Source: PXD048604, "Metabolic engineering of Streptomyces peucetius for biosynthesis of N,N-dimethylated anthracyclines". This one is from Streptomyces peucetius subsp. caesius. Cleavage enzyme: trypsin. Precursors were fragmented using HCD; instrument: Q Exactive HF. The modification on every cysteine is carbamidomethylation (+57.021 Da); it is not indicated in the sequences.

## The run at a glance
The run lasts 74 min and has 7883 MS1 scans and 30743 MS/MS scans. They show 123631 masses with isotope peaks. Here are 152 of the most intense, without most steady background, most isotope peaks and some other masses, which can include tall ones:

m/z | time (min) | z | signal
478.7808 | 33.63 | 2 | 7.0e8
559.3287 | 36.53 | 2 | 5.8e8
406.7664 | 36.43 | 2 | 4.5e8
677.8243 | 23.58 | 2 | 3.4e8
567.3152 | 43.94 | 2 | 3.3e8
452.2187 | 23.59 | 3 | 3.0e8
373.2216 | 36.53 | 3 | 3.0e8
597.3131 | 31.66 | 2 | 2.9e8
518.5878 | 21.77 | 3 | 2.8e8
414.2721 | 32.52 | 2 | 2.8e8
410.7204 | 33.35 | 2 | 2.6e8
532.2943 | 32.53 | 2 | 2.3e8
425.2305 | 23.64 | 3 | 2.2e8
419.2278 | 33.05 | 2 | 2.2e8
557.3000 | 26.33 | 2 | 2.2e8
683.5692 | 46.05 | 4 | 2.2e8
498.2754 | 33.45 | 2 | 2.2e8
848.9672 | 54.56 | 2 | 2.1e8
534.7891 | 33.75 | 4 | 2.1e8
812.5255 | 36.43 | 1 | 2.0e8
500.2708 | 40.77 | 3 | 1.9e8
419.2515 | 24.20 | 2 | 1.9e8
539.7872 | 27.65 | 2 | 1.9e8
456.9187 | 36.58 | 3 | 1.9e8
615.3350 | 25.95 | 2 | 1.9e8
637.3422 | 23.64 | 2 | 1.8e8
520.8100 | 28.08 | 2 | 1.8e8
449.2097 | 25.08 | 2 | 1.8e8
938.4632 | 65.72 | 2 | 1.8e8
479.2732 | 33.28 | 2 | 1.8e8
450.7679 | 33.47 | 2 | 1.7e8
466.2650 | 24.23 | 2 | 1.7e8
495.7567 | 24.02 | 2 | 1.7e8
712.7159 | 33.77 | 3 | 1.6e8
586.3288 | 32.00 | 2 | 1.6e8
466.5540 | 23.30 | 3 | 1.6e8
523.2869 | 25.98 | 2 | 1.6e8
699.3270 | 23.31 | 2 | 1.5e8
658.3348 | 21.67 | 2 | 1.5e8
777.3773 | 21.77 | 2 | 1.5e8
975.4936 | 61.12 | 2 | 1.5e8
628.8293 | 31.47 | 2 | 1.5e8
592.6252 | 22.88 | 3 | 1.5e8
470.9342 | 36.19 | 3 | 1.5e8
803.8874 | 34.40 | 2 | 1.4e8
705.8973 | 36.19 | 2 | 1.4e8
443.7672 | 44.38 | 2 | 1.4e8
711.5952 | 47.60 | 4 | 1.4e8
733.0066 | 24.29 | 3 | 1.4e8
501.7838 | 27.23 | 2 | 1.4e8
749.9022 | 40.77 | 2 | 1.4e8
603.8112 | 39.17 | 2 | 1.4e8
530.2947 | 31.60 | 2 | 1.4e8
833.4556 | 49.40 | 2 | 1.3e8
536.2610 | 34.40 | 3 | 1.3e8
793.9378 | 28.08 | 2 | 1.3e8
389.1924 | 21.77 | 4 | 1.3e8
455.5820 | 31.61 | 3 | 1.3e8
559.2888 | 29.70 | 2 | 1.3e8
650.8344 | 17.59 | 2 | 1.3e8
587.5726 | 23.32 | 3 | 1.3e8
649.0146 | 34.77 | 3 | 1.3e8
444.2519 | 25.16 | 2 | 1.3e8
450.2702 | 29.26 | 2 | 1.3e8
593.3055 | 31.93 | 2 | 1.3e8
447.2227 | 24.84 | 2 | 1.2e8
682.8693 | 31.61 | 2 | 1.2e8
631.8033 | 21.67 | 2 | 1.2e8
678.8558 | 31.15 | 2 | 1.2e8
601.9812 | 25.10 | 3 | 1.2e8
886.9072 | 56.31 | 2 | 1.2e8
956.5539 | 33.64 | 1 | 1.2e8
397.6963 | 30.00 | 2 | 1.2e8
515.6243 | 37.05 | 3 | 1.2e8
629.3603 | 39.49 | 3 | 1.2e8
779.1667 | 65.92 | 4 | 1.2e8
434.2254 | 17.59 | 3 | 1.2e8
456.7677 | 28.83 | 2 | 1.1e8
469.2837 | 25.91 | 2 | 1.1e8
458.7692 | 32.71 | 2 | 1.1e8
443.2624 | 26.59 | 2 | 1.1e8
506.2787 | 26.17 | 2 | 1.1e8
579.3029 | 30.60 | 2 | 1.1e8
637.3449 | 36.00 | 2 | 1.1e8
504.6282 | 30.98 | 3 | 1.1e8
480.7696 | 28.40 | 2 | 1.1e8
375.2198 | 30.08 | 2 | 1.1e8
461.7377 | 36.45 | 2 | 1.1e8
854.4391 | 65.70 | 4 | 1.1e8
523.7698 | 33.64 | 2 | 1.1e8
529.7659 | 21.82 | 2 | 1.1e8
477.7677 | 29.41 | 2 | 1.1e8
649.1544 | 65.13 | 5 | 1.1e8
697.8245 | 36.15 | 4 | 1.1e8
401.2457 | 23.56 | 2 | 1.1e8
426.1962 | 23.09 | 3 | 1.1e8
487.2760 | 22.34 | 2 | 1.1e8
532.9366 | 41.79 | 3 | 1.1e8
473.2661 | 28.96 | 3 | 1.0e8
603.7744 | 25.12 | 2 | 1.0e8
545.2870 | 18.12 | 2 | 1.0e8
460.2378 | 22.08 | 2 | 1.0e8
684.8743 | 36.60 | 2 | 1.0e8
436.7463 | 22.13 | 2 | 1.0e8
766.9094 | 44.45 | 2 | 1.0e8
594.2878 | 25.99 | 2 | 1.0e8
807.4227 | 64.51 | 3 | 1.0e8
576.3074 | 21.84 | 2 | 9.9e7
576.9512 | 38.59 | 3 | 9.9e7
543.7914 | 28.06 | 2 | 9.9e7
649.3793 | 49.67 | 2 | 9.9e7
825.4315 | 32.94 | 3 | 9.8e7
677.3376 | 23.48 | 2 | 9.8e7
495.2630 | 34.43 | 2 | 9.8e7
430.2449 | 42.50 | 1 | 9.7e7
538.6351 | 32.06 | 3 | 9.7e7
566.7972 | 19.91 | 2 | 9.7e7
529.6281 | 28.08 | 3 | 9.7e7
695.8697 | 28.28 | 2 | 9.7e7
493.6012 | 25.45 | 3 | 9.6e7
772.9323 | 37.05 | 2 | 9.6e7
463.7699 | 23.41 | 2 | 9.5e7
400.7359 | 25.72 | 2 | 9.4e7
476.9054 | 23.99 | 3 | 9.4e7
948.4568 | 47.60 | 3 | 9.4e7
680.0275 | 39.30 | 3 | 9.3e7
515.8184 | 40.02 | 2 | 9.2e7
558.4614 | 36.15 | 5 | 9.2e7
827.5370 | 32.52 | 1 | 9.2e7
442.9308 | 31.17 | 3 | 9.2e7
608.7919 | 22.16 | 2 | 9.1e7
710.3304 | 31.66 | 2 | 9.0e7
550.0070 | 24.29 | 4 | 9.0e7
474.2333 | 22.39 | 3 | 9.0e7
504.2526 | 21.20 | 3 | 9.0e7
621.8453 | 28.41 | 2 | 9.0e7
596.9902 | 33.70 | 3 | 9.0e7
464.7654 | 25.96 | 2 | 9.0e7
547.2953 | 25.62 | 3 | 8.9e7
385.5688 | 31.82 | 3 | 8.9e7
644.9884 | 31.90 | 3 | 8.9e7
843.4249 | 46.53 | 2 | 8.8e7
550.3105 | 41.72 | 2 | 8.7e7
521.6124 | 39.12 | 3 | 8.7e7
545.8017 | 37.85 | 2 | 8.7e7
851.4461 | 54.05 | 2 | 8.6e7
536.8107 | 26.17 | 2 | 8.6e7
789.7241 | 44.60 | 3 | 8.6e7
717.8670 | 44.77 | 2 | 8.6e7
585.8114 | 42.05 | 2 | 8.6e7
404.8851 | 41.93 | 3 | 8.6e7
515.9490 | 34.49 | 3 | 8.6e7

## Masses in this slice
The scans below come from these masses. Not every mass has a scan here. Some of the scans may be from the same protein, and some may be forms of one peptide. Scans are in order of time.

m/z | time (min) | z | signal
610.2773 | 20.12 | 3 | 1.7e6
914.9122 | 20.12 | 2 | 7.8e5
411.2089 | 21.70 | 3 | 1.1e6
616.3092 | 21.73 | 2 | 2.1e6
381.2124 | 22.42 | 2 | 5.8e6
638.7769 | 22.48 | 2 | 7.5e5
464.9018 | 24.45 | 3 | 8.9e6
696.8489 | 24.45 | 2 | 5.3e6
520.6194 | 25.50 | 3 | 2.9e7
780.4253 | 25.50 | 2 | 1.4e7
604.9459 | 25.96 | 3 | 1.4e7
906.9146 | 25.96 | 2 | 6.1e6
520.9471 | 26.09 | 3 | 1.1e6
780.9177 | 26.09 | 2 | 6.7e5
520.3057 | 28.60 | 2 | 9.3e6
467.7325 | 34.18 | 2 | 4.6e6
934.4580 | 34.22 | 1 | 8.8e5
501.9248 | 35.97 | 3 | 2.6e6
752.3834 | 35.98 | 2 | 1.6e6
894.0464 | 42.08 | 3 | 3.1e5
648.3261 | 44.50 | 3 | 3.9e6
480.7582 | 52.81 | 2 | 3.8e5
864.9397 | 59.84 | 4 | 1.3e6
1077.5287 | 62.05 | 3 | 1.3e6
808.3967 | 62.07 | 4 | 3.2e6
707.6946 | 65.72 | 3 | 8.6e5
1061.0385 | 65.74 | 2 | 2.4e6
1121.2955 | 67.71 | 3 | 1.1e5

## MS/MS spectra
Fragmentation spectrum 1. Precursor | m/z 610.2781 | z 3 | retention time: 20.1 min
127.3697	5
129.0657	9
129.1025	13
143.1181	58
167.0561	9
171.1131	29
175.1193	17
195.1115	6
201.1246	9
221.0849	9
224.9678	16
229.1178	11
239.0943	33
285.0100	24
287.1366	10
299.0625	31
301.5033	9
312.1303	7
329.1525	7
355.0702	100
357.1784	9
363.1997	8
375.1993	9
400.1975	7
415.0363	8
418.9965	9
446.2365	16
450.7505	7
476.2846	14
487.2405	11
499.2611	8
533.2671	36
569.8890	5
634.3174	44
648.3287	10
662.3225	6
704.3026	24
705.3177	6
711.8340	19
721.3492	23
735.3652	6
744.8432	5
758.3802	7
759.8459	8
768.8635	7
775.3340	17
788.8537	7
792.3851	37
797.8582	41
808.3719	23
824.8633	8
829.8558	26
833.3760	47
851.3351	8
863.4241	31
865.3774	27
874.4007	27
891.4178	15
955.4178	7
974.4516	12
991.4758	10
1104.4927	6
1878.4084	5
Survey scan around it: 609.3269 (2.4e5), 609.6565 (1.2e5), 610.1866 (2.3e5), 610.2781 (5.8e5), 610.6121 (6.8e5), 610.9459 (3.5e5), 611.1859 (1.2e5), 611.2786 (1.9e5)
Peptide: VAGDRYPDM[Oxidation]SSTSAARE (confident, 99%)
Ions assigned: 375.1993 -> y(3), 446.2365 -> y(4), 533.2671 -> y(5), 634.3174 -> y(6), 721.3492 -> y(7), 955.4178 -> y(9), 829.8558 -> y(15)(2+), 865.3774 -> y(16)(2+), 171.1131 -> b(2), 499.2611 -> b(5), 662.3225 -> b(6), 874.4007 -> b(8), 287.1366 -> y(2)-17, 891.4178 -> y(9)-64, 797.8582 -> y(15)-64(2+), 833.3760 -> y(16)-64(2+), 143.1181 -> a(2), 400.1975 -> int. AGDR

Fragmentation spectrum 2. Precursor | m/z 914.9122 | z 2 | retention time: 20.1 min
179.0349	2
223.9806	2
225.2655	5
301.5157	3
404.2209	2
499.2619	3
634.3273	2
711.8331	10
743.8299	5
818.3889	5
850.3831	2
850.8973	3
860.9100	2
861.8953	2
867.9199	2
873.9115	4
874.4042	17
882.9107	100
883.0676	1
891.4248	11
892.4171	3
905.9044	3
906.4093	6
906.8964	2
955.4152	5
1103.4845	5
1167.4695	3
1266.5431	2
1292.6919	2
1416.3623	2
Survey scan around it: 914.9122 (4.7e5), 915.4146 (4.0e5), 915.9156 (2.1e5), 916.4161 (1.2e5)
Same neutral mass as scan 1, in a different charge state and at about the same time. The peaks in common include that scan's b(5), b(8) and y(9).
Peptide: VAGDRYPDM[Oxidation]SSTSAARE (probable, 90%)
Ions assigned: 955.4152 -> y(9), 743.8299 -> y(13)(2+), 499.2619 -> b(5), 874.4042 -> b(8), 711.8331 -> y(13)-64(2+), 882.9107 -> precursor-64(2+), 905.9044 -> precursor-18(2+), 906.4093 -> precursor-18(2+) iso1

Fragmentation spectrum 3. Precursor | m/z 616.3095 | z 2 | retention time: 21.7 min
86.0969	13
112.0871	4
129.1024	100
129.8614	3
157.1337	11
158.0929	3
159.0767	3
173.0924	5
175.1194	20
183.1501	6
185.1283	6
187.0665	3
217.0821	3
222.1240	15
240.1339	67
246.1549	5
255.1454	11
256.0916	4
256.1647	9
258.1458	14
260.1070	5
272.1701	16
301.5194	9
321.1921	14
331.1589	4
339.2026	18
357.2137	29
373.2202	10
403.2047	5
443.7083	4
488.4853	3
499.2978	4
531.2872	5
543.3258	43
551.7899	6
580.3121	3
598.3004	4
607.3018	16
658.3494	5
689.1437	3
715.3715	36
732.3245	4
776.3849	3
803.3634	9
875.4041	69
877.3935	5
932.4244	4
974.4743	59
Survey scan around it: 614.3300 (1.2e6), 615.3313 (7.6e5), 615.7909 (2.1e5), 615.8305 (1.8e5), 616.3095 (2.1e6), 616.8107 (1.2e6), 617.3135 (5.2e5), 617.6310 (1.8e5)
Peptide: EKVCGDGLTPR (confident, 99%)
Protein: Geranylgeranyl reductase family protein (OGH68_21175, A0ABY6I9P1)
Ions assigned: 175.1194 -> y(1), 272.1701 -> y(2), 373.2202 -> y(3), 543.3258 -> y(5), 658.3494 -> y(6), 715.3715 -> y(7), 875.4041 -> y(8), 974.4743 -> y(9), 551.7899 -> y(10)(2+), 258.1458 -> b(2), 357.2137 -> b(3), 158.0929 -> y(1)-17, 255.1454 -> y(2)-17, 240.1339 -> b(2)-18, 339.2026 -> b(3)-18, 607.3018 -> precursor-18(2+), 260.1070 -> int. VC, 86.0969 -> imm. L/I, 112.0871 -> imm. R-17

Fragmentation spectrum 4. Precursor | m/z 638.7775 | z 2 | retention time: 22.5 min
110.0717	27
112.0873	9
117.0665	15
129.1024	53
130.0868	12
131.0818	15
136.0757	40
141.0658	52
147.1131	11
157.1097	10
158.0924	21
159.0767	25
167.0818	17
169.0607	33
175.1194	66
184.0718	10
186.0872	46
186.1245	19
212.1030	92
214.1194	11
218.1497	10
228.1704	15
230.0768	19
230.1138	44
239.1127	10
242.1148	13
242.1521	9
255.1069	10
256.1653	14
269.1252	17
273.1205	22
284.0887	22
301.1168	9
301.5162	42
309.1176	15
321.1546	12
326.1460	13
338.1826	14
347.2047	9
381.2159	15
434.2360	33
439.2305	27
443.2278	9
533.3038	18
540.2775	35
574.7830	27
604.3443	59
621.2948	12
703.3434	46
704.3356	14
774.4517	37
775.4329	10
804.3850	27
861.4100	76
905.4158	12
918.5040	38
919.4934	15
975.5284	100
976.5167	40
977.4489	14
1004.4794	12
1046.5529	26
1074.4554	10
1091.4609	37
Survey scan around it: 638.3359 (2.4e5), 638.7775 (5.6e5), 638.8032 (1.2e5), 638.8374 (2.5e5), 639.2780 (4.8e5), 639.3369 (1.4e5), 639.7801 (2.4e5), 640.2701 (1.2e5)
Peptide: ANDDGTYTTYR (confident, 99%)
Ions assigned: 175.1194 -> y(1), 338.1826 -> y(2), 439.2305 -> y(3), 540.2775 -> y(4), 703.3434 -> y(5), 804.3850 -> y(6), 861.4100 -> y(7), 1091.4609 -> y(9), 186.0872 -> b(2), 301.1168 -> b(3), 157.1097 -> y(1)-18, 321.1546 -> y(2)-17, 169.0607 -> b(2)-17, 284.0887 -> b(3)-17, 158.0924 -> a(2), 273.1205 -> a(3), 112.0873 -> imm. R-17, 136.0757 -> imm. Y

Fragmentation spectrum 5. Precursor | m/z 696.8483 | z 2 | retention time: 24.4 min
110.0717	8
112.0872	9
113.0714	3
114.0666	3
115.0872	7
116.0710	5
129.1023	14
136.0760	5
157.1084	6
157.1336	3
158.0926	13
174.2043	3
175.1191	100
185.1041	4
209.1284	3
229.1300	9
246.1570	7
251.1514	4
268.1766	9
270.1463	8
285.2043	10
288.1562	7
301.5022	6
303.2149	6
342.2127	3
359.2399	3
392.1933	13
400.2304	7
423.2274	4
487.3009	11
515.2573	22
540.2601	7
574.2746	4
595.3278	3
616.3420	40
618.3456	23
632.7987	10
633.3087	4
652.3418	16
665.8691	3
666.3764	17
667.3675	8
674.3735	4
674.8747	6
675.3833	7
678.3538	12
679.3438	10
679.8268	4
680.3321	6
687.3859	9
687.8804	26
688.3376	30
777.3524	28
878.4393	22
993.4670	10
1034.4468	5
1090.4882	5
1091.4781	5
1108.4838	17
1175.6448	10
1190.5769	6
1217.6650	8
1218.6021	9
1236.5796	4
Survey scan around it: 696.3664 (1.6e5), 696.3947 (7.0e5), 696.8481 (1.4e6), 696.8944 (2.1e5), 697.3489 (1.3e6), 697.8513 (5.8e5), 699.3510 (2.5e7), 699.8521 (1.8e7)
Peptide: KRDDFDEQLAR (confident, 99%)
Protein: Geranylgeranyl reductase family protein (OGH68_21175, A0ABY6I9P1)
Ions assigned: 175.1191 -> y(1), 246.1570 -> y(2), 359.2399 -> y(3), 487.3009 -> y(4), 616.3420 -> y(5), 878.4393 -> y(7), 993.4670 -> y(8), 1108.4838 -> y(9), 632.7987 -> y(10)(2+), 285.2043 -> b(2), 400.2304 -> b(3), 515.2573 -> b(4), 777.3524 -> b(6), 1034.4468 -> b(8), 574.2746 -> b(9)(2+), 157.1084 -> y(1)-18, 158.0926 -> y(1)-17, 229.1300 -> y(2)-17, 342.2127 -> y(3)-17, 1090.4882 -> y(9)-18, 1091.4781 -> y(9)-17, 268.1766 -> b(2)-17, 688.3376 -> precursor-17(2+), 112.0872 -> imm. R-17

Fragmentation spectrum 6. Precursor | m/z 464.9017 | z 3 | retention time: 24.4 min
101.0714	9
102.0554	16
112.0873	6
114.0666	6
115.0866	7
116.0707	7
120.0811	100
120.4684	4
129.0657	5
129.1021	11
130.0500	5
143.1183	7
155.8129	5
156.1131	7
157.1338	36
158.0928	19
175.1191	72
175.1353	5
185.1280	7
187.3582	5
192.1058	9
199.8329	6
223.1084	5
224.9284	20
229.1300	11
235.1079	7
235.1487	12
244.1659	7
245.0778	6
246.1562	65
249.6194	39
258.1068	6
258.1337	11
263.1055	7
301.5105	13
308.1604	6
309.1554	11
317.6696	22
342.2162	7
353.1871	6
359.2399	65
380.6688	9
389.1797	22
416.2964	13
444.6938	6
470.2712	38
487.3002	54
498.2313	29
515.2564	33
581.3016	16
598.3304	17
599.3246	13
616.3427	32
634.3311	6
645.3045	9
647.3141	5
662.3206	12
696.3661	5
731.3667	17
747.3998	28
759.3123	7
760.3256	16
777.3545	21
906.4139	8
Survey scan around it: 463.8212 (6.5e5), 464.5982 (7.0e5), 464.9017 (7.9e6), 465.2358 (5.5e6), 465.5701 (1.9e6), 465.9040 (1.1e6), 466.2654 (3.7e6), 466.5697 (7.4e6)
The same neutral mass as scan 5, at another charge and at about the same time. Shared peaks include scan 5's b(4), b(6), y(1), y(2), y(3), y(4) and y(5).
Peptide: KRDDFDEQLAR (confident, 99%)
Protein: Geranylgeranyl reductase family protein (OGH68_21175, A0ABY6I9P1)
Ions assigned: 175.1191 -> y(1), 246.1562 -> y(2), 359.2399 -> y(3), 487.3002 -> y(4), 616.3427 -> y(5), 731.3667 -> y(6), 515.2564 -> b(4), 258.1337 -> b(4)(2+), 662.3206 -> b(5), 777.3545 -> b(6), 389.1797 -> b(6)(2+), 158.0928 -> y(1)-17, 229.1300 -> y(2)-17, 342.2162 -> y(3)-17, 470.2712 -> y(4)-17, 598.3304 -> y(5)-18, 192.1058 -> b(3)-17(2+), 498.2313 -> b(4)-17, 249.6194 -> b(4)-17(2+), 645.3045 -> b(5)-17, 760.3256 -> b(6)-17, 380.6688 -> b(6)-17(2+), 444.6938 -> b(7)-18(2+), 634.3311 -> a(5), 157.1338 -> int. LA-28, 185.1280 -> int. LA, 245.0778 -> int. DE, 258.1068 -> int. EQ, 101.0714 -> imm. Q, 102.0554 -> imm. E, 112.0873 -> imm. R-17, 120.0811 -> imm. F

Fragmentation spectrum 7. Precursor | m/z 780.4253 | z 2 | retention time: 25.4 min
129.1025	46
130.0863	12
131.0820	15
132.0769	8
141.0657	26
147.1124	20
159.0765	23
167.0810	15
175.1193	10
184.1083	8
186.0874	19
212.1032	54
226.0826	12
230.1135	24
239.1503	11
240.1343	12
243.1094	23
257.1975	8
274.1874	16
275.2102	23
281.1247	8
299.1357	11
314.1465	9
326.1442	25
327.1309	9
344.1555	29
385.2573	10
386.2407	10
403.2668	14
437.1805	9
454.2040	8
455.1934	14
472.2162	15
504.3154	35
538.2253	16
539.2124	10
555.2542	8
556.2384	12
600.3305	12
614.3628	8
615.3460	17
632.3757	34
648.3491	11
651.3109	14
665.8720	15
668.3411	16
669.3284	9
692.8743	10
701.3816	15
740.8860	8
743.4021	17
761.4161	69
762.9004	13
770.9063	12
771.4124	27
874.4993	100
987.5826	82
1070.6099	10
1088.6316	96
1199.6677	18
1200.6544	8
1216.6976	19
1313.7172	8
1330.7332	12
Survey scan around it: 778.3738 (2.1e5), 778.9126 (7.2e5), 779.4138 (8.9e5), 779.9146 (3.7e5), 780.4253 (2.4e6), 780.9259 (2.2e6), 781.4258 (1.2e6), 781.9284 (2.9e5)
Peptide: GTANQTLLEQTQKK (confident, 99%)
Ions assigned: 147.1124 -> y(1), 275.2102 -> y(2), 403.2668 -> y(3), 504.3154 -> y(4), 632.3757 -> y(5), 761.4161 -> y(6), 874.4993 -> y(7), 987.5826 -> y(8), 1088.6316 -> y(9), 1216.6976 -> y(10), 1330.7332 -> y(11), 665.8720 -> y(11)(2+), 701.3816 -> y(12)(2+), 159.0765 -> b(2), 230.1135 -> b(3), 344.1555 -> b(4), 472.2162 -> b(5), 129.1025 -> y(1)-18, 130.0863 -> y(1)-17, 257.1975 -> y(2)-18, 385.2573 -> y(3)-18, 386.2407 -> y(3)-17, 614.3628 -> y(5)-18, 615.3460 -> y(5)-17, 743.4021 -> y(6)-18, 1070.6099 -> y(9)-18, 1199.6677 -> y(10)-17, 600.3305 -> y(10)-17(2+), 1313.7172 -> y(11)-17, 692.8743 -> y(12)-17(2+), 141.0657 -> b(2)-18, 212.1032 -> b(3)-18, 326.1442 -> b(4)-18, 327.1309 -> b(4)-17, 454.2040 -> b(5)-18, 455.1934 -> b(5)-17, 555.2542 -> b(6)-18, 556.2384 -> b(6)-17, 668.3411 -> b(7)-18, 669.3284 -> b(7)-17, 131.0820 -> a(2), 771.4124 -> precursor-18(2+), 186.0874 -> int. AN, 243.1094 -> int. NQ, 314.1465 -> int. ANQ

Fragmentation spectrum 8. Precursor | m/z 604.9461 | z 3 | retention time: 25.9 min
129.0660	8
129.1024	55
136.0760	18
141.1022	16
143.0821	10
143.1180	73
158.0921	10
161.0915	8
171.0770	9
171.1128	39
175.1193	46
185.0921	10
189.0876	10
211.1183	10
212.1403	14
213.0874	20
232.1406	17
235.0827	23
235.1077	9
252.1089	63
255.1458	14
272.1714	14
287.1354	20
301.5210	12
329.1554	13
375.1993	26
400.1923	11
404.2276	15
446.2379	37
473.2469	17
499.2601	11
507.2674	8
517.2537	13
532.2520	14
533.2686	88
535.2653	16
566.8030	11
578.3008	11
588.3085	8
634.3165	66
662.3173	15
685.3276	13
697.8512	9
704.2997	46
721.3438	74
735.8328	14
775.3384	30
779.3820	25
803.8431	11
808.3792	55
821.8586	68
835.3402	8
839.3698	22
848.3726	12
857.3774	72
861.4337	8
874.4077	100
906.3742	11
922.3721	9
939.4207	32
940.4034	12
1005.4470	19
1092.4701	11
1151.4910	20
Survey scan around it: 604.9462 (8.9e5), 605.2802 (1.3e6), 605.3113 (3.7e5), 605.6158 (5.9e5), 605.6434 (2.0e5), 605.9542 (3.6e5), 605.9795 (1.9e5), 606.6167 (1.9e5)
Relative to scan 2, this peptide measures about 15.99 Da lighter. Shared peaks include scan 2's b(5) and b(8). Shifted by that mass, divided by the ion's charge: scan 2's y(9) to 939.4207, y(13)(2+) to 735.8328.
Peptide: VAGDRYPDMSSTSAARE (confident, 99%)
Ions assigned: 375.1993 -> y(3), 446.2379 -> y(4), 533.2686 -> y(5), 634.3165 -> y(6), 721.3438 -> y(7), 808.3792 -> y(8), 939.4207 -> y(9), 1151.4910 -> y(11), 735.8328 -> y(13)(2+), 821.8586 -> y(15)(2+), 857.3774 -> y(16)(2+), 171.1128 -> b(2), 499.2601 -> b(5), 662.3173 -> b(6), 874.4077 -> b(8), 1005.4470 -> b(9), 1092.4701 -> b(10), 287.1354 -> y(2)-17, 848.3726 -> y(16)-18(2+), 143.1180 -> a(2), 129.0660 -> int. AG, 143.0821 -> int. AA, 161.0915 -> int. ST-28, 171.0770 -> int. ST-18, 185.0921 -> int. PD-28, 189.0876 -> int. ST, 213.0874 -> int. PD, 329.1554 -> int. GDR, 400.1923 -> int. AGDR, 532.2520 -> int. DRYP, 136.0760 -> imm. Y

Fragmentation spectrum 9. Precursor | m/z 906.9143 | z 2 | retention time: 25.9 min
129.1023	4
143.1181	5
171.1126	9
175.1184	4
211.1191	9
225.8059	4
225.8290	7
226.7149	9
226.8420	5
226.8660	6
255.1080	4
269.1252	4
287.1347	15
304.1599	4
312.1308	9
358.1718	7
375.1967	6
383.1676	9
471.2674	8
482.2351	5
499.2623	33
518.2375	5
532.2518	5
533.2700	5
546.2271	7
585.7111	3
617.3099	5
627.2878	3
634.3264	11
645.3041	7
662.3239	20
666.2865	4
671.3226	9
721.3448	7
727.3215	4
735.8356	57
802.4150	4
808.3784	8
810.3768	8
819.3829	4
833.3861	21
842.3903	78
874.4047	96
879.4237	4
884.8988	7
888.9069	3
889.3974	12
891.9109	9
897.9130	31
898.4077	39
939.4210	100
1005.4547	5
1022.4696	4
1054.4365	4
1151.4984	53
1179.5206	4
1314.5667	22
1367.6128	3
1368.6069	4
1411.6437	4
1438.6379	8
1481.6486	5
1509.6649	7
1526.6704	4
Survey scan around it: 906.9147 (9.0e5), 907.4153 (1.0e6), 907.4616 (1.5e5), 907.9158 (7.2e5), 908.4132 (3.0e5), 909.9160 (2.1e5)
Same neutral mass as scan 8, at another charge and at about the same time. Recurring here: that scan's y(3), y(5), y(6), y(7), y(8), y(9), y(11) and y(13)(2+).
Peptide: VAGDRYPDMSSTSAARE (confident, 99%)
Ions assigned: 304.1599 -> y(2), 375.1967 -> y(3), 533.2700 -> y(5), 634.3264 -> y(6), 721.3448 -> y(7), 808.3784 -> y(8), 939.4210 -> y(9), 1054.4365 -> y(10), 1151.4984 -> y(11), 1314.5667 -> y(12), 735.8356 -> y(13)(2+), 171.1126 -> b(2), 499.2623 -> b(5), 662.3239 -> b(6), 874.4047 -> b(8), 1005.4547 -> b(9), 1179.5206 -> b(11), 1367.6128 -> b(13), 1438.6379 -> b(14), 1509.6649 -> b(15), 833.3861 -> b(16)(2+), 287.1347 -> y(2)-17, 358.1718 -> y(3)-17, 727.3215 -> y(13)-17(2+), 482.2351 -> b(5)-17, 645.3041 -> b(6)-17, 143.1181 -> a(2), 471.2674 -> a(5), 897.9130 -> precursor-18(2+), 898.4077 -> precursor-17(2+), 532.2518 -> int. DRYP, 1368.6069 -> b(13) iso1

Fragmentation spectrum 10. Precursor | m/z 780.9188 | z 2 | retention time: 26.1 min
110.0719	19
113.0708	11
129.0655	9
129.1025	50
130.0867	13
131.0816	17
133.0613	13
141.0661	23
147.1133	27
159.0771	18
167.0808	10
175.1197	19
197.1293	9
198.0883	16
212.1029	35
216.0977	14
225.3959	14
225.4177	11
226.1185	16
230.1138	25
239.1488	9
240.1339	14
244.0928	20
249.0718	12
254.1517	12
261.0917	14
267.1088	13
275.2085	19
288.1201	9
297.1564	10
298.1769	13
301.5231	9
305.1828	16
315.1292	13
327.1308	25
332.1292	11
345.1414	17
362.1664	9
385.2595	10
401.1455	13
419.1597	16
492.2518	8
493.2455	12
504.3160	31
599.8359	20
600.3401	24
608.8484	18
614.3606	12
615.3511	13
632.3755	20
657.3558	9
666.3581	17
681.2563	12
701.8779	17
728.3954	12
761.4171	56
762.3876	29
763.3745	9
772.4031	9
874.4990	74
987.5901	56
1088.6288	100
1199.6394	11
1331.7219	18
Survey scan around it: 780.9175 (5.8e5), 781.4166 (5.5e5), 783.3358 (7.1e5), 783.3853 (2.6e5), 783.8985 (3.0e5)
Compared with scan 7, this peptide measures about 0.99 Da heavier. Shared peaks include that scan's y(1), y(2), y(4), y(5), y(6), y(7), y(8) and y(9). Shifted by that mass, divided by the ion's charge: that scan's b(4) to 345.1414, y(11) to 1331.7219, y(11)(2+) to 666.3581, y(12)(2+) to 701.8779.
Peptide: GTAN[Deamidated]QTLLEQTQKK (confident, 99%)
Ions assigned: 147.1133 -> y(1), 275.2085 -> y(2), 504.3160 -> y(4), 632.3755 -> y(5), 761.4171 -> y(6), 874.4990 -> y(7), 987.5901 -> y(8), 1088.6288 -> y(9), 608.8484 -> y(10)(2+), 1331.7219 -> y(11), 666.3581 -> y(11)(2+), 701.8779 -> y(12)(2+), 159.0771 -> b(2), 230.1138 -> b(3), 345.1414 -> b(4), 129.1025 -> y(1)-18, 130.0867 -> y(1)-17, 385.2595 -> y(3)-18, 614.3606 -> y(5)-18, 615.3511 -> y(5)-17, 600.3401 -> y(10)-17(2+), 657.3558 -> y(11)-18(2+), 141.0661 -> b(2)-18, 212.1029 -> b(3)-18, 327.1308 -> b(4)-18, 131.0816 -> a(2), 772.4031 -> precursor-17(2+), 216.0977 -> int. N[Deamidated]Q-28, 244.0928 -> int. N[Deamidated]Q, 288.1201 -> int. TAN[Deamidated], 315.1292 -> int. AN[Deamidated]Q

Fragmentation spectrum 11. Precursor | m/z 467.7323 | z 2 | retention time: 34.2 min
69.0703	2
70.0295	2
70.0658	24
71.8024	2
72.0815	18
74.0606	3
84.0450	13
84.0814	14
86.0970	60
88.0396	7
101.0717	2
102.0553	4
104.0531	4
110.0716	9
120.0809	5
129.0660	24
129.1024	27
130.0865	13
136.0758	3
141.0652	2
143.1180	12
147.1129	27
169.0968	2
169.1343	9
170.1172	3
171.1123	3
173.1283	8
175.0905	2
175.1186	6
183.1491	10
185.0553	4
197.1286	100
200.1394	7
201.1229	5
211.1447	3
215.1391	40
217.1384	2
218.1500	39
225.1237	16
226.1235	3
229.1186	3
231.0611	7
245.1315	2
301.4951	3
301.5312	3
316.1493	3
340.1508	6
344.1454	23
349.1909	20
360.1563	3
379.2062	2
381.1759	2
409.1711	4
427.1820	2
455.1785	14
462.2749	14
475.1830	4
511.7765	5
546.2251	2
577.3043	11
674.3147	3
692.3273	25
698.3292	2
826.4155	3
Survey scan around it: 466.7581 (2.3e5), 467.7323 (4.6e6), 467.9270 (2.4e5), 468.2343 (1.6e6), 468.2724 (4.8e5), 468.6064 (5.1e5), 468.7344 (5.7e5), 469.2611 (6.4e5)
Peptide: EIDDLMAK (confident, 99%)
Ions assigned: 147.1129 -> y(1), 218.1500 -> y(2), 349.1909 -> y(3), 462.2749 -> y(4), 577.3043 -> y(5), 692.3273 -> y(6), 129.1024 -> y(1)-18, 130.0865 -> y(1)-17, 200.1394 -> y(2)-18, 201.1229 -> y(2)-17, 674.3147 -> y(6)-18, 225.1237 -> b(2)-18, 340.1508 -> b(3)-18, 455.1785 -> b(4)-18, 102.0553 -> a(1), 215.1391 -> a(2), 217.1384 -> int. LM-28, 229.1186 -> int. ID, 231.0611 -> int. DD, 245.1315 -> int. LM, 344.1454 -> int. IDD, 360.1563 -> int. DLM, 475.1830 -> int. DDLM, 84.0450 -> imm. E-18, 84.0814 -> imm. K-17, 86.0970 -> imm. L/I, 88.0396 -> imm. D, 104.0531 -> imm. M

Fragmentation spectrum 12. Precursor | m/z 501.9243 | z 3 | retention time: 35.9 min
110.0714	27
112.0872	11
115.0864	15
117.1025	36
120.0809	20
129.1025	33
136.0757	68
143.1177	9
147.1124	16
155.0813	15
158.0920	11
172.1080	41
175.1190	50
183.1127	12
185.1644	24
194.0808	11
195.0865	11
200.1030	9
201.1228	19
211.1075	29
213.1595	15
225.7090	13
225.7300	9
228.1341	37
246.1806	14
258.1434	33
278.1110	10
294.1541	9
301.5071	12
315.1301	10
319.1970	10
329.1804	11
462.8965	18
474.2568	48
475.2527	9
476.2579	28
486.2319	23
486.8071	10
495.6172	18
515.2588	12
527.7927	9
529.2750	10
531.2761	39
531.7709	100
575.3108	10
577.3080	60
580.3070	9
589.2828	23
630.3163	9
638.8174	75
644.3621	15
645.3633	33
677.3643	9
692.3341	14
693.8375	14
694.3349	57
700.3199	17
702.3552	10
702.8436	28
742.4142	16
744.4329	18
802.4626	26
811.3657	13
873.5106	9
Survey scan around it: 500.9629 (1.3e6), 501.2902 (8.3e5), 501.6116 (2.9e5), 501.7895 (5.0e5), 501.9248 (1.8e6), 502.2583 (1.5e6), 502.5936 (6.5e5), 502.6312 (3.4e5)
Peptide: VQVDDRTDVPFGR (confident, 99%)
Ions assigned: 175.1190 -> y(1), 476.2579 -> y(4), 474.2568 -> y(8)(2+), 531.7709 -> y(9)(2+), 589.2828 -> y(10)(2+), 638.8174 -> y(11)(2+), 702.8436 -> y(12)(2+), 228.1341 -> b(2), 158.0920 -> y(1)-17, 693.8375 -> y(12)-18(2+), 694.3349 -> y(12)-17(2+), 211.1075 -> b(2)-17, 486.2319 -> int. VDDR, 112.0872 -> imm. R-17, 120.0809 -> imm. F

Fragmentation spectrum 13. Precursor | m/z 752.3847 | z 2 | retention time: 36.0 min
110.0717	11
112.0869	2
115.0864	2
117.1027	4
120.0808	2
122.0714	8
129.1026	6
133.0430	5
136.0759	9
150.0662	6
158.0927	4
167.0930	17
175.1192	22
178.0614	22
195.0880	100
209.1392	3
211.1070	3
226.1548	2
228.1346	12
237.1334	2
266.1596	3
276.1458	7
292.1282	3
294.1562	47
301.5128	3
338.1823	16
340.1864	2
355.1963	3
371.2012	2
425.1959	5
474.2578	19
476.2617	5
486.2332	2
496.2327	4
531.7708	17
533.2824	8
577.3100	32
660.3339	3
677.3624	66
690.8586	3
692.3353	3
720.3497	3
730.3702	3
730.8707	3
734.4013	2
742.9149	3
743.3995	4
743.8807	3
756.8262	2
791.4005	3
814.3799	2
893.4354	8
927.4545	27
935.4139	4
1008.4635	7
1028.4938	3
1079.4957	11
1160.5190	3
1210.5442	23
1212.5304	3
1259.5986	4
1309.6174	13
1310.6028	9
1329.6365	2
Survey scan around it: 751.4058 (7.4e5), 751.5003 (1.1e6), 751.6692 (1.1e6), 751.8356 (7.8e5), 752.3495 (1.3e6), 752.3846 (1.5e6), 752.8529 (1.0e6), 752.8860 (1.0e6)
Same neutral mass as scan 12, in a different charge state and at about the same time. Shared peaks include that scan's b(2), y(1), y(4), y(8)(2+) and y(9)(2+).
Peptide: VQVDDRTDVPFGR (confident, 99%)
Ions assigned: 175.1192 -> y(1), 476.2617 -> y(4), 791.4005 -> y(7), 474.2578 -> y(8)(2+), 531.7708 -> y(9)(2+), 228.1346 -> b(2), 1028.4938 -> b(9), 1329.6365 -> b(12), 158.0927 -> y(1)-17, 1259.5986 -> y(11)-17, 211.1070 -> b(2)-17, 112.0869 -> imm. R-17, 120.0808 -> imm. F
Probable co-eluting peptide: GHVMADTDPLEYR/2 at m/z 752.35, with 195.0880 -> b(2), 294.1562 -> b(3), 338.1823 -> y(2), 425.1959 -> b(4), 496.2327 -> b(5), 677.3624 -> y(5), 893.4354 -> y(7), 1008.4635 -> y(8), 1079.4957 -> y(9), 1210.5442 -> y(10), 1309.6174 -> y(11)

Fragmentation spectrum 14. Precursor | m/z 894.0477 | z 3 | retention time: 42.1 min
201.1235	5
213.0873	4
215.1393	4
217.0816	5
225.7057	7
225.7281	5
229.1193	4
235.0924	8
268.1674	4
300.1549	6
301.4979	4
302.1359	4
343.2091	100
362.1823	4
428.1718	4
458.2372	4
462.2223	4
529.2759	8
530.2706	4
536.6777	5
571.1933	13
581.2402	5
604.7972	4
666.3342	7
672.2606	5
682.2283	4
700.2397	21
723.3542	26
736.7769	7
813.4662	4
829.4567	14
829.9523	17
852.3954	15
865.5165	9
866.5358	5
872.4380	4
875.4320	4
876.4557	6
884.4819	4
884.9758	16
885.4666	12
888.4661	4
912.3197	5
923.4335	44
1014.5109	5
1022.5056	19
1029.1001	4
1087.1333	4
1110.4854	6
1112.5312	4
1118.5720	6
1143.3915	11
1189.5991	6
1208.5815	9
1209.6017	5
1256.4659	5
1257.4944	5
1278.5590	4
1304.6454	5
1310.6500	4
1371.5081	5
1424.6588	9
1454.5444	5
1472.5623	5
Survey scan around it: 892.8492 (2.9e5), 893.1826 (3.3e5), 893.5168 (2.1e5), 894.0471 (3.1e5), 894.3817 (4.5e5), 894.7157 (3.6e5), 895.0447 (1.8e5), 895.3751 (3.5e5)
Peptide: ACSHDEPDCALDTWVAEGHADPAR (confident, 99%)
Ions assigned: 343.2091 -> y(3), 458.2372 -> y(4), 529.2759 -> y(5), 666.3342 -> y(6), 723.3542 -> y(7), 362.1823 -> y(7)(2+), 852.3954 -> y(8), 923.4335 -> y(9), 462.2223 -> y(9)(2+), 1022.5056 -> y(10), 1208.5815 -> y(11), 604.7972 -> y(11)(2+), 1424.6588 -> y(13), 571.1933 -> b(5), 700.2397 -> b(6), 912.3197 -> b(8), 536.6777 -> b(9)(2+), 1143.3915 -> b(10), 1256.4659 -> b(11), 1371.5081 -> b(12), 1472.5623 -> b(13), 736.7769 -> b(13)(2+), 682.2283 -> b(6)-18, 1454.5444 -> b(13)-18, 201.1235 -> int. LD-28, 213.0873 -> int. PD, 217.0816 -> int. DT, 229.1193 -> int. LD, 300.1549 -> int. ALD

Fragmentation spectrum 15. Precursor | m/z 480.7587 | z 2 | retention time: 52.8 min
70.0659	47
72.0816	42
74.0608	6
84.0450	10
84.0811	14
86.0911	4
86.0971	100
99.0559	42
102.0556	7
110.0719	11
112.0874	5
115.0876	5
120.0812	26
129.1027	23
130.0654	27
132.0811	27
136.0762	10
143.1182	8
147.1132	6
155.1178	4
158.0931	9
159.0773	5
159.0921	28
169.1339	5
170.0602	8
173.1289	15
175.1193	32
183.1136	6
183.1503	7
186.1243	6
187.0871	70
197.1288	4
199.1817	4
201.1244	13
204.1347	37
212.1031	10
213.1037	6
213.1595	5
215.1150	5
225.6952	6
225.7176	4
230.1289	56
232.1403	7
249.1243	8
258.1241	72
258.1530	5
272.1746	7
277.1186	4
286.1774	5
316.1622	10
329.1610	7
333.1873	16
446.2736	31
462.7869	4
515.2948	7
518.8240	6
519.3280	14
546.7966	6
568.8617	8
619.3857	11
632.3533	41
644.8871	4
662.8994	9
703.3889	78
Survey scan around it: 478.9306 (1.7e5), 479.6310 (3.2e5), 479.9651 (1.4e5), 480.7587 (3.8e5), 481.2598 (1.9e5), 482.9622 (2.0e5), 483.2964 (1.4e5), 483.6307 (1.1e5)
Peptide: AWAWLTGR (confident, 99%)
Ions assigned: 175.1193 -> y(1), 232.1403 -> y(2), 333.1873 -> y(3), 446.2736 -> y(4), 632.3533 -> y(5), 703.3889 -> y(6), 258.1241 -> b(2), 329.1610 -> b(3), 158.0931 -> y(1)-17, 215.1150 -> y(2)-17, 316.1622 -> y(3)-17, 230.1289 -> a(2), 159.0773 -> int. TG, 74.0608 -> imm. T, 86.0971 -> imm. L/I, 112.0874 -> imm. R-17, 159.0921 -> imm. W

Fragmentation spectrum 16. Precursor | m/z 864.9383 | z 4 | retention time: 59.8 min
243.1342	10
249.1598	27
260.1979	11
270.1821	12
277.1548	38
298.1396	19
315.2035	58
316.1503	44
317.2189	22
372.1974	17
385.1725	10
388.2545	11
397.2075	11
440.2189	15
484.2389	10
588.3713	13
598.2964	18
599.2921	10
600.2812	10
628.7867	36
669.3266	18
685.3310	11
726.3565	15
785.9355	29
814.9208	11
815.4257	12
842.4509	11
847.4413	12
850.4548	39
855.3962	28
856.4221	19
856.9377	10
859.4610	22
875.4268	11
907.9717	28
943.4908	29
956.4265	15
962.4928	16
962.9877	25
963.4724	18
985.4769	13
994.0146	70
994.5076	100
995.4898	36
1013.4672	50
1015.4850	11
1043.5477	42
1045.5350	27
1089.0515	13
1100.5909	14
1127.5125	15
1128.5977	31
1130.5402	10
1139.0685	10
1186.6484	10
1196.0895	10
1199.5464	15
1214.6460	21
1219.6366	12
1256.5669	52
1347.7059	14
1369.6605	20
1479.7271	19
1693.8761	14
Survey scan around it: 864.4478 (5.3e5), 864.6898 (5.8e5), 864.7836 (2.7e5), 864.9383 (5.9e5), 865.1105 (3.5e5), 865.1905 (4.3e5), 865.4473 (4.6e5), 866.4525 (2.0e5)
Peptide: RTNPEAGETGWGLVTADEPMRPGTTLESLAGLK as its M+2 isotope (confident, 99%)
Ions assigned: 260.1979 -> y(2), 317.2189 -> y(3), 388.2545 -> y(4), 588.3713 -> y(6), 785.9355 -> y(15)(2+), 850.4548 -> y(16)(2+), 907.9717 -> y(17)(2+), 943.4908 -> y(18)(2+), 994.0146 -> y(19)(2+), 1043.5477 -> y(20)(2+), 1128.5977 -> y(22)(2+), 372.1974 -> b(3), 598.2964 -> b(5), 669.3266 -> b(6), 726.3565 -> b(7), 855.3962 -> b(8), 1013.4672 -> b(10), 1199.5464 -> b(11), 600.2812 -> b(11)(2+), 1256.5669 -> b(12), 628.7867 -> b(12)(2+), 1369.6605 -> b(13), 685.3310 -> b(13)(2+), 985.4769 -> b(28)(3+), 243.1342 -> int. LE, 270.1821 -> int. GLV, 298.1396 -> int. PEA, 994.5076 -> y(19)(2+) iso1

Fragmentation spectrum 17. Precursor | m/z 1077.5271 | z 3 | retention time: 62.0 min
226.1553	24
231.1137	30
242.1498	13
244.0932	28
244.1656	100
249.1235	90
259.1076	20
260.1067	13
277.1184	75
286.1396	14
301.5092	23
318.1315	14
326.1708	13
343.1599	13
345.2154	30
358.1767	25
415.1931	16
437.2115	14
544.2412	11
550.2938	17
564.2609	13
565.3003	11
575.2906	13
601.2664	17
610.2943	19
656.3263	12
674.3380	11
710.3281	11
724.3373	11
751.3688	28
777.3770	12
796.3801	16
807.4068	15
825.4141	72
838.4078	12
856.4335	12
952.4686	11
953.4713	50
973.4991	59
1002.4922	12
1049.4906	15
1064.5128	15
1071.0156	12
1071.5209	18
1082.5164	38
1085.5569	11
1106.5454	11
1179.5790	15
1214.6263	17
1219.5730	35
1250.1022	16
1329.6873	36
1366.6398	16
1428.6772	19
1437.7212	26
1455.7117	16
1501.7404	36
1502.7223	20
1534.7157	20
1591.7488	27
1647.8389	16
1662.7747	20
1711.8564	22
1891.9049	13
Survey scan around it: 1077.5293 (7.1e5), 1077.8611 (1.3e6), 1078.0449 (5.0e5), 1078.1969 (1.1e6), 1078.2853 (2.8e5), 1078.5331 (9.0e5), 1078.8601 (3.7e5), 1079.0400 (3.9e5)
Peptide: EFVGEGITWAHLDIAGPAFHEGAPYGYTPK (confident, 99%)
Ions assigned: 244.1656 -> y(2), 345.2154 -> y(3), 565.3003 -> y(5), 825.4141 -> y(7), 953.4713 -> y(9), 1082.5164 -> y(10), 1219.5730 -> y(11), 610.2943 -> y(11)(2+), 1366.6398 -> y(12), 1534.7157 -> y(14), 1591.7488 -> y(15), 796.3801 -> y(15)(2+), 1662.7747 -> y(16), 1002.4922 -> y(19)(2+), 1071.0156 -> y(20)(2+), 1106.5454 -> y(21)(2+), 1250.1022 -> y(23)(2+), 952.4686 -> y(27)(3+), 277.1184 -> b(2), 1455.7117 -> b(13), 226.1553 -> y(2)-18, 807.4068 -> y(7)-18, 1064.5128 -> y(10)-18, 710.3281 -> y(13)-18(2+), 259.1076 -> b(2)-18, 358.1767 -> b(3)-18, 415.1931 -> b(4)-18, 544.2412 -> b(5)-18, 601.2664 -> b(6)-18, 249.1235 -> a(2), 1071.5209 -> precursor-18(3+), 242.1498 -> int. IAG, 244.0932 -> int. GEG, 286.1396 -> int. VGE, 343.1599 -> int. VGEG, 437.2115 -> int. AHLD

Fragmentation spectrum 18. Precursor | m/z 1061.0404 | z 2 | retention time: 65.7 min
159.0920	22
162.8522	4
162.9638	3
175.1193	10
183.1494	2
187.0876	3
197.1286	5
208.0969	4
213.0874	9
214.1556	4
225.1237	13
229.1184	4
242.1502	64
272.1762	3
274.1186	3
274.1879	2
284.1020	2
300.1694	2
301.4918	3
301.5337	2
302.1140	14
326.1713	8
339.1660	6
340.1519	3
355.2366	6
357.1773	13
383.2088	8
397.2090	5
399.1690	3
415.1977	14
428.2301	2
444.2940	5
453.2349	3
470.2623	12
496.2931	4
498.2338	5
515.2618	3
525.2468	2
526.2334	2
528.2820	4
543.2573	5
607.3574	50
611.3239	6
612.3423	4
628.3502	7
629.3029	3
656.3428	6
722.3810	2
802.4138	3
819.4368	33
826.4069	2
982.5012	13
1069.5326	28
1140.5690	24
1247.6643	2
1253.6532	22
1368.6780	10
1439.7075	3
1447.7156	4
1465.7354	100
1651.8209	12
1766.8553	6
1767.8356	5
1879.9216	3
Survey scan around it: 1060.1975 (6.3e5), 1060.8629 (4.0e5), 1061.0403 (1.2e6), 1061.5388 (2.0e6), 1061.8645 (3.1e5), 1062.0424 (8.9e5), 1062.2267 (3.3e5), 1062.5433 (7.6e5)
Peptide: LQLDWPDLASYPDYGLVR (confident, 99%)
Protein: Geranylgeranyl reductase family protein (OGH68_21175, A0ABY6I9P1)
Ions assigned: 175.1193 -> y(1), 274.1879 -> y(2), 444.2940 -> y(4), 607.3574 -> y(5), 722.3810 -> y(6), 819.4368 -> y(7), 982.5012 -> y(8), 1069.5326 -> y(9), 1140.5690 -> y(10), 1253.6532 -> y(11), 1368.6780 -> y(12), 1465.7354 -> y(13), 1651.8209 -> y(14), 826.4069 -> y(14)(2+), 1766.8553 -> y(15), 1879.9216 -> y(16), 242.1502 -> b(2), 355.2366 -> b(3), 470.2623 -> b(4), 656.3428 -> b(5), 802.4138 -> y(7)-17, 1447.7156 -> y(13)-18, 225.1237 -> b(2)-17, 453.2349 -> b(4)-17, 214.1556 -> a(2), 628.3502 -> a(5), 213.0874 -> int. PD, 229.1184 -> int. LD, 274.1186 -> int. DW-28, 302.1140 -> int. DW, 326.1713 -> int. PDL, 357.1773 -> int. QLD, 397.2090 -> int. PDLA, 399.1690 -> int. DWP, 415.1977 -> int. LDW, 543.2573 -> int. QLDW, 159.0920 -> imm. W

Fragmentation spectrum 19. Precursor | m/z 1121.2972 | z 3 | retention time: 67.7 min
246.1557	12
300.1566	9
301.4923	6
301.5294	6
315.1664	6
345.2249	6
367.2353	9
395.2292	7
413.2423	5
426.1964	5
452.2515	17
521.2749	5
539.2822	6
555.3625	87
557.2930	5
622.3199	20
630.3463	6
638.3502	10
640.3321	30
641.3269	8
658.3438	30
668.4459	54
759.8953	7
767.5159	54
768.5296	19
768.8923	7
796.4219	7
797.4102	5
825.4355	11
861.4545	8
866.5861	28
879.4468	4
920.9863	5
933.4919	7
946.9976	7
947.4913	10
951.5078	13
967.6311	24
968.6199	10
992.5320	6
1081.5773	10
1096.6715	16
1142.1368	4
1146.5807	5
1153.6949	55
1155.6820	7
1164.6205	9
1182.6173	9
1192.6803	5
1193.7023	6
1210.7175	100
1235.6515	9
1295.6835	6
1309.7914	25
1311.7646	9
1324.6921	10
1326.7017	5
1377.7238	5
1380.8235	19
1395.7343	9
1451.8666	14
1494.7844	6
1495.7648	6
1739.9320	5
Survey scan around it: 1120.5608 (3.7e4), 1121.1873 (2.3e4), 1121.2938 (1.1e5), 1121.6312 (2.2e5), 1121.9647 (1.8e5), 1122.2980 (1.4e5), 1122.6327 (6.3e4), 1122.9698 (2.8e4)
Peptide: ELGLGSTPPVSSGIGTTLATAAAVGGETVVLPLVAR (confident, 99%)
Ions assigned: 246.1557 -> y(2), 345.2249 -> y(3), 555.3625 -> y(5), 668.4459 -> y(6), 767.5159 -> y(7), 866.5861 -> y(8), 967.6311 -> y(9), 1096.6715 -> y(10), 1153.6949 -> y(11), 1210.7175 -> y(12), 1309.7914 -> y(13), 1380.8235 -> y(14), 1451.8666 -> y(15), 300.1566 -> b(3), 413.2423 -> b(4), 557.2930 -> b(6), 658.3438 -> b(7), 951.5078 -> b(10), 1182.6173 -> b(13), 1295.6835 -> b(14), 1193.7023 -> y(12)-17, 395.2292 -> b(4)-18, 452.2515 -> b(5)-18, 539.2822 -> b(6)-18, 640.3321 -> b(7)-18, 933.4919 -> b(10)-18, 630.3463 -> a(7), 315.1664 -> int. GLGS

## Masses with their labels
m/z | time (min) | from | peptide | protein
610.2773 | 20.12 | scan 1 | VAGDRYPDM[Oxidation]SSTSAARE | -
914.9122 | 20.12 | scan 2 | VAGDRYPDM[Oxidation]SSTSAARE | -
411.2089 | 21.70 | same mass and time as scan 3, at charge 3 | EKVCGDGLTPR | Geranylgeranyl reductase family protein (A0ABY6I9P1)
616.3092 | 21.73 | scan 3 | EKVCGDGLTPR | Geranylgeranyl reductase family protein (A0ABY6I9P1)
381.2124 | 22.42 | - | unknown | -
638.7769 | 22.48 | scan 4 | ANDDGTYTTYR | -
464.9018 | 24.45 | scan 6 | KRDDFDEQLAR | Geranylgeranyl reductase family protein (A0ABY6I9P1)
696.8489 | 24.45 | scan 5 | KRDDFDEQLAR | Geranylgeranyl reductase family protein (A0ABY6I9P1)
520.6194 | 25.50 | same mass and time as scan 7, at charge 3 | GTANQTLLEQTQKK | -
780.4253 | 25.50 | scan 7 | GTANQTLLEQTQKK | -
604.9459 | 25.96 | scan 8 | VAGDRYPDMSSTSAARE | -
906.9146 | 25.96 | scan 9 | VAGDRYPDMSSTSAARE | -
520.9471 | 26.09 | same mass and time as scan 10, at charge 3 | GTAN[Deamidated]QTLLEQTQKK | -
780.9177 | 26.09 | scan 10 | GTAN[Deamidated]QTLLEQTQKK | -
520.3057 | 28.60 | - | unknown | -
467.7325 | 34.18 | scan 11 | EIDDLMAK | -
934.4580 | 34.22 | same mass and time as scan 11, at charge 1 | EIDDLMAK | -
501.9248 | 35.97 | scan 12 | VQVDDRTDVPFGR | -
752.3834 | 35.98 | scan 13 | VQVDDRTDVPFGR | -
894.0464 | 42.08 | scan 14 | ACSHDEPDCALDTWVAEGHADPAR | -
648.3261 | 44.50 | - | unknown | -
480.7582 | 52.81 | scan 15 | AWAWLTGR | -
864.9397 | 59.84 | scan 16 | RTNPEAGETGWGLVTADEPMRPGTTLESLAGLK as its M+2 isotope | -
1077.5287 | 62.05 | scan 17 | EFVGEGITWAHLDIAGPAFHEGAPYGYTPK | -
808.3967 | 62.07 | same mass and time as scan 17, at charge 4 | EFVGEGITWAHLDIAGPAFHEGAPYGYTPK | -
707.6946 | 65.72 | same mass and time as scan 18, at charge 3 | LQLDWPDLASYPDYGLVR | Geranylgeranyl reductase family protein (A0ABY6I9P1)
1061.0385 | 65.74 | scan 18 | LQLDWPDLASYPDYGLVR | Geranylgeranyl reductase family protein (A0ABY6I9P1)
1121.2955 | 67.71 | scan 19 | ELGLGSTPPVSSGIGTTLATAAAVGGETVVLPLVAR | -

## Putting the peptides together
- Scans 3, 5, 6 and 18: 3 peptides of Geranylgeranyl reductase family protein (OGH68_21175, A0ABY6I9P1). These scans cover residues 46-56 and 89-117 of its 428 residues.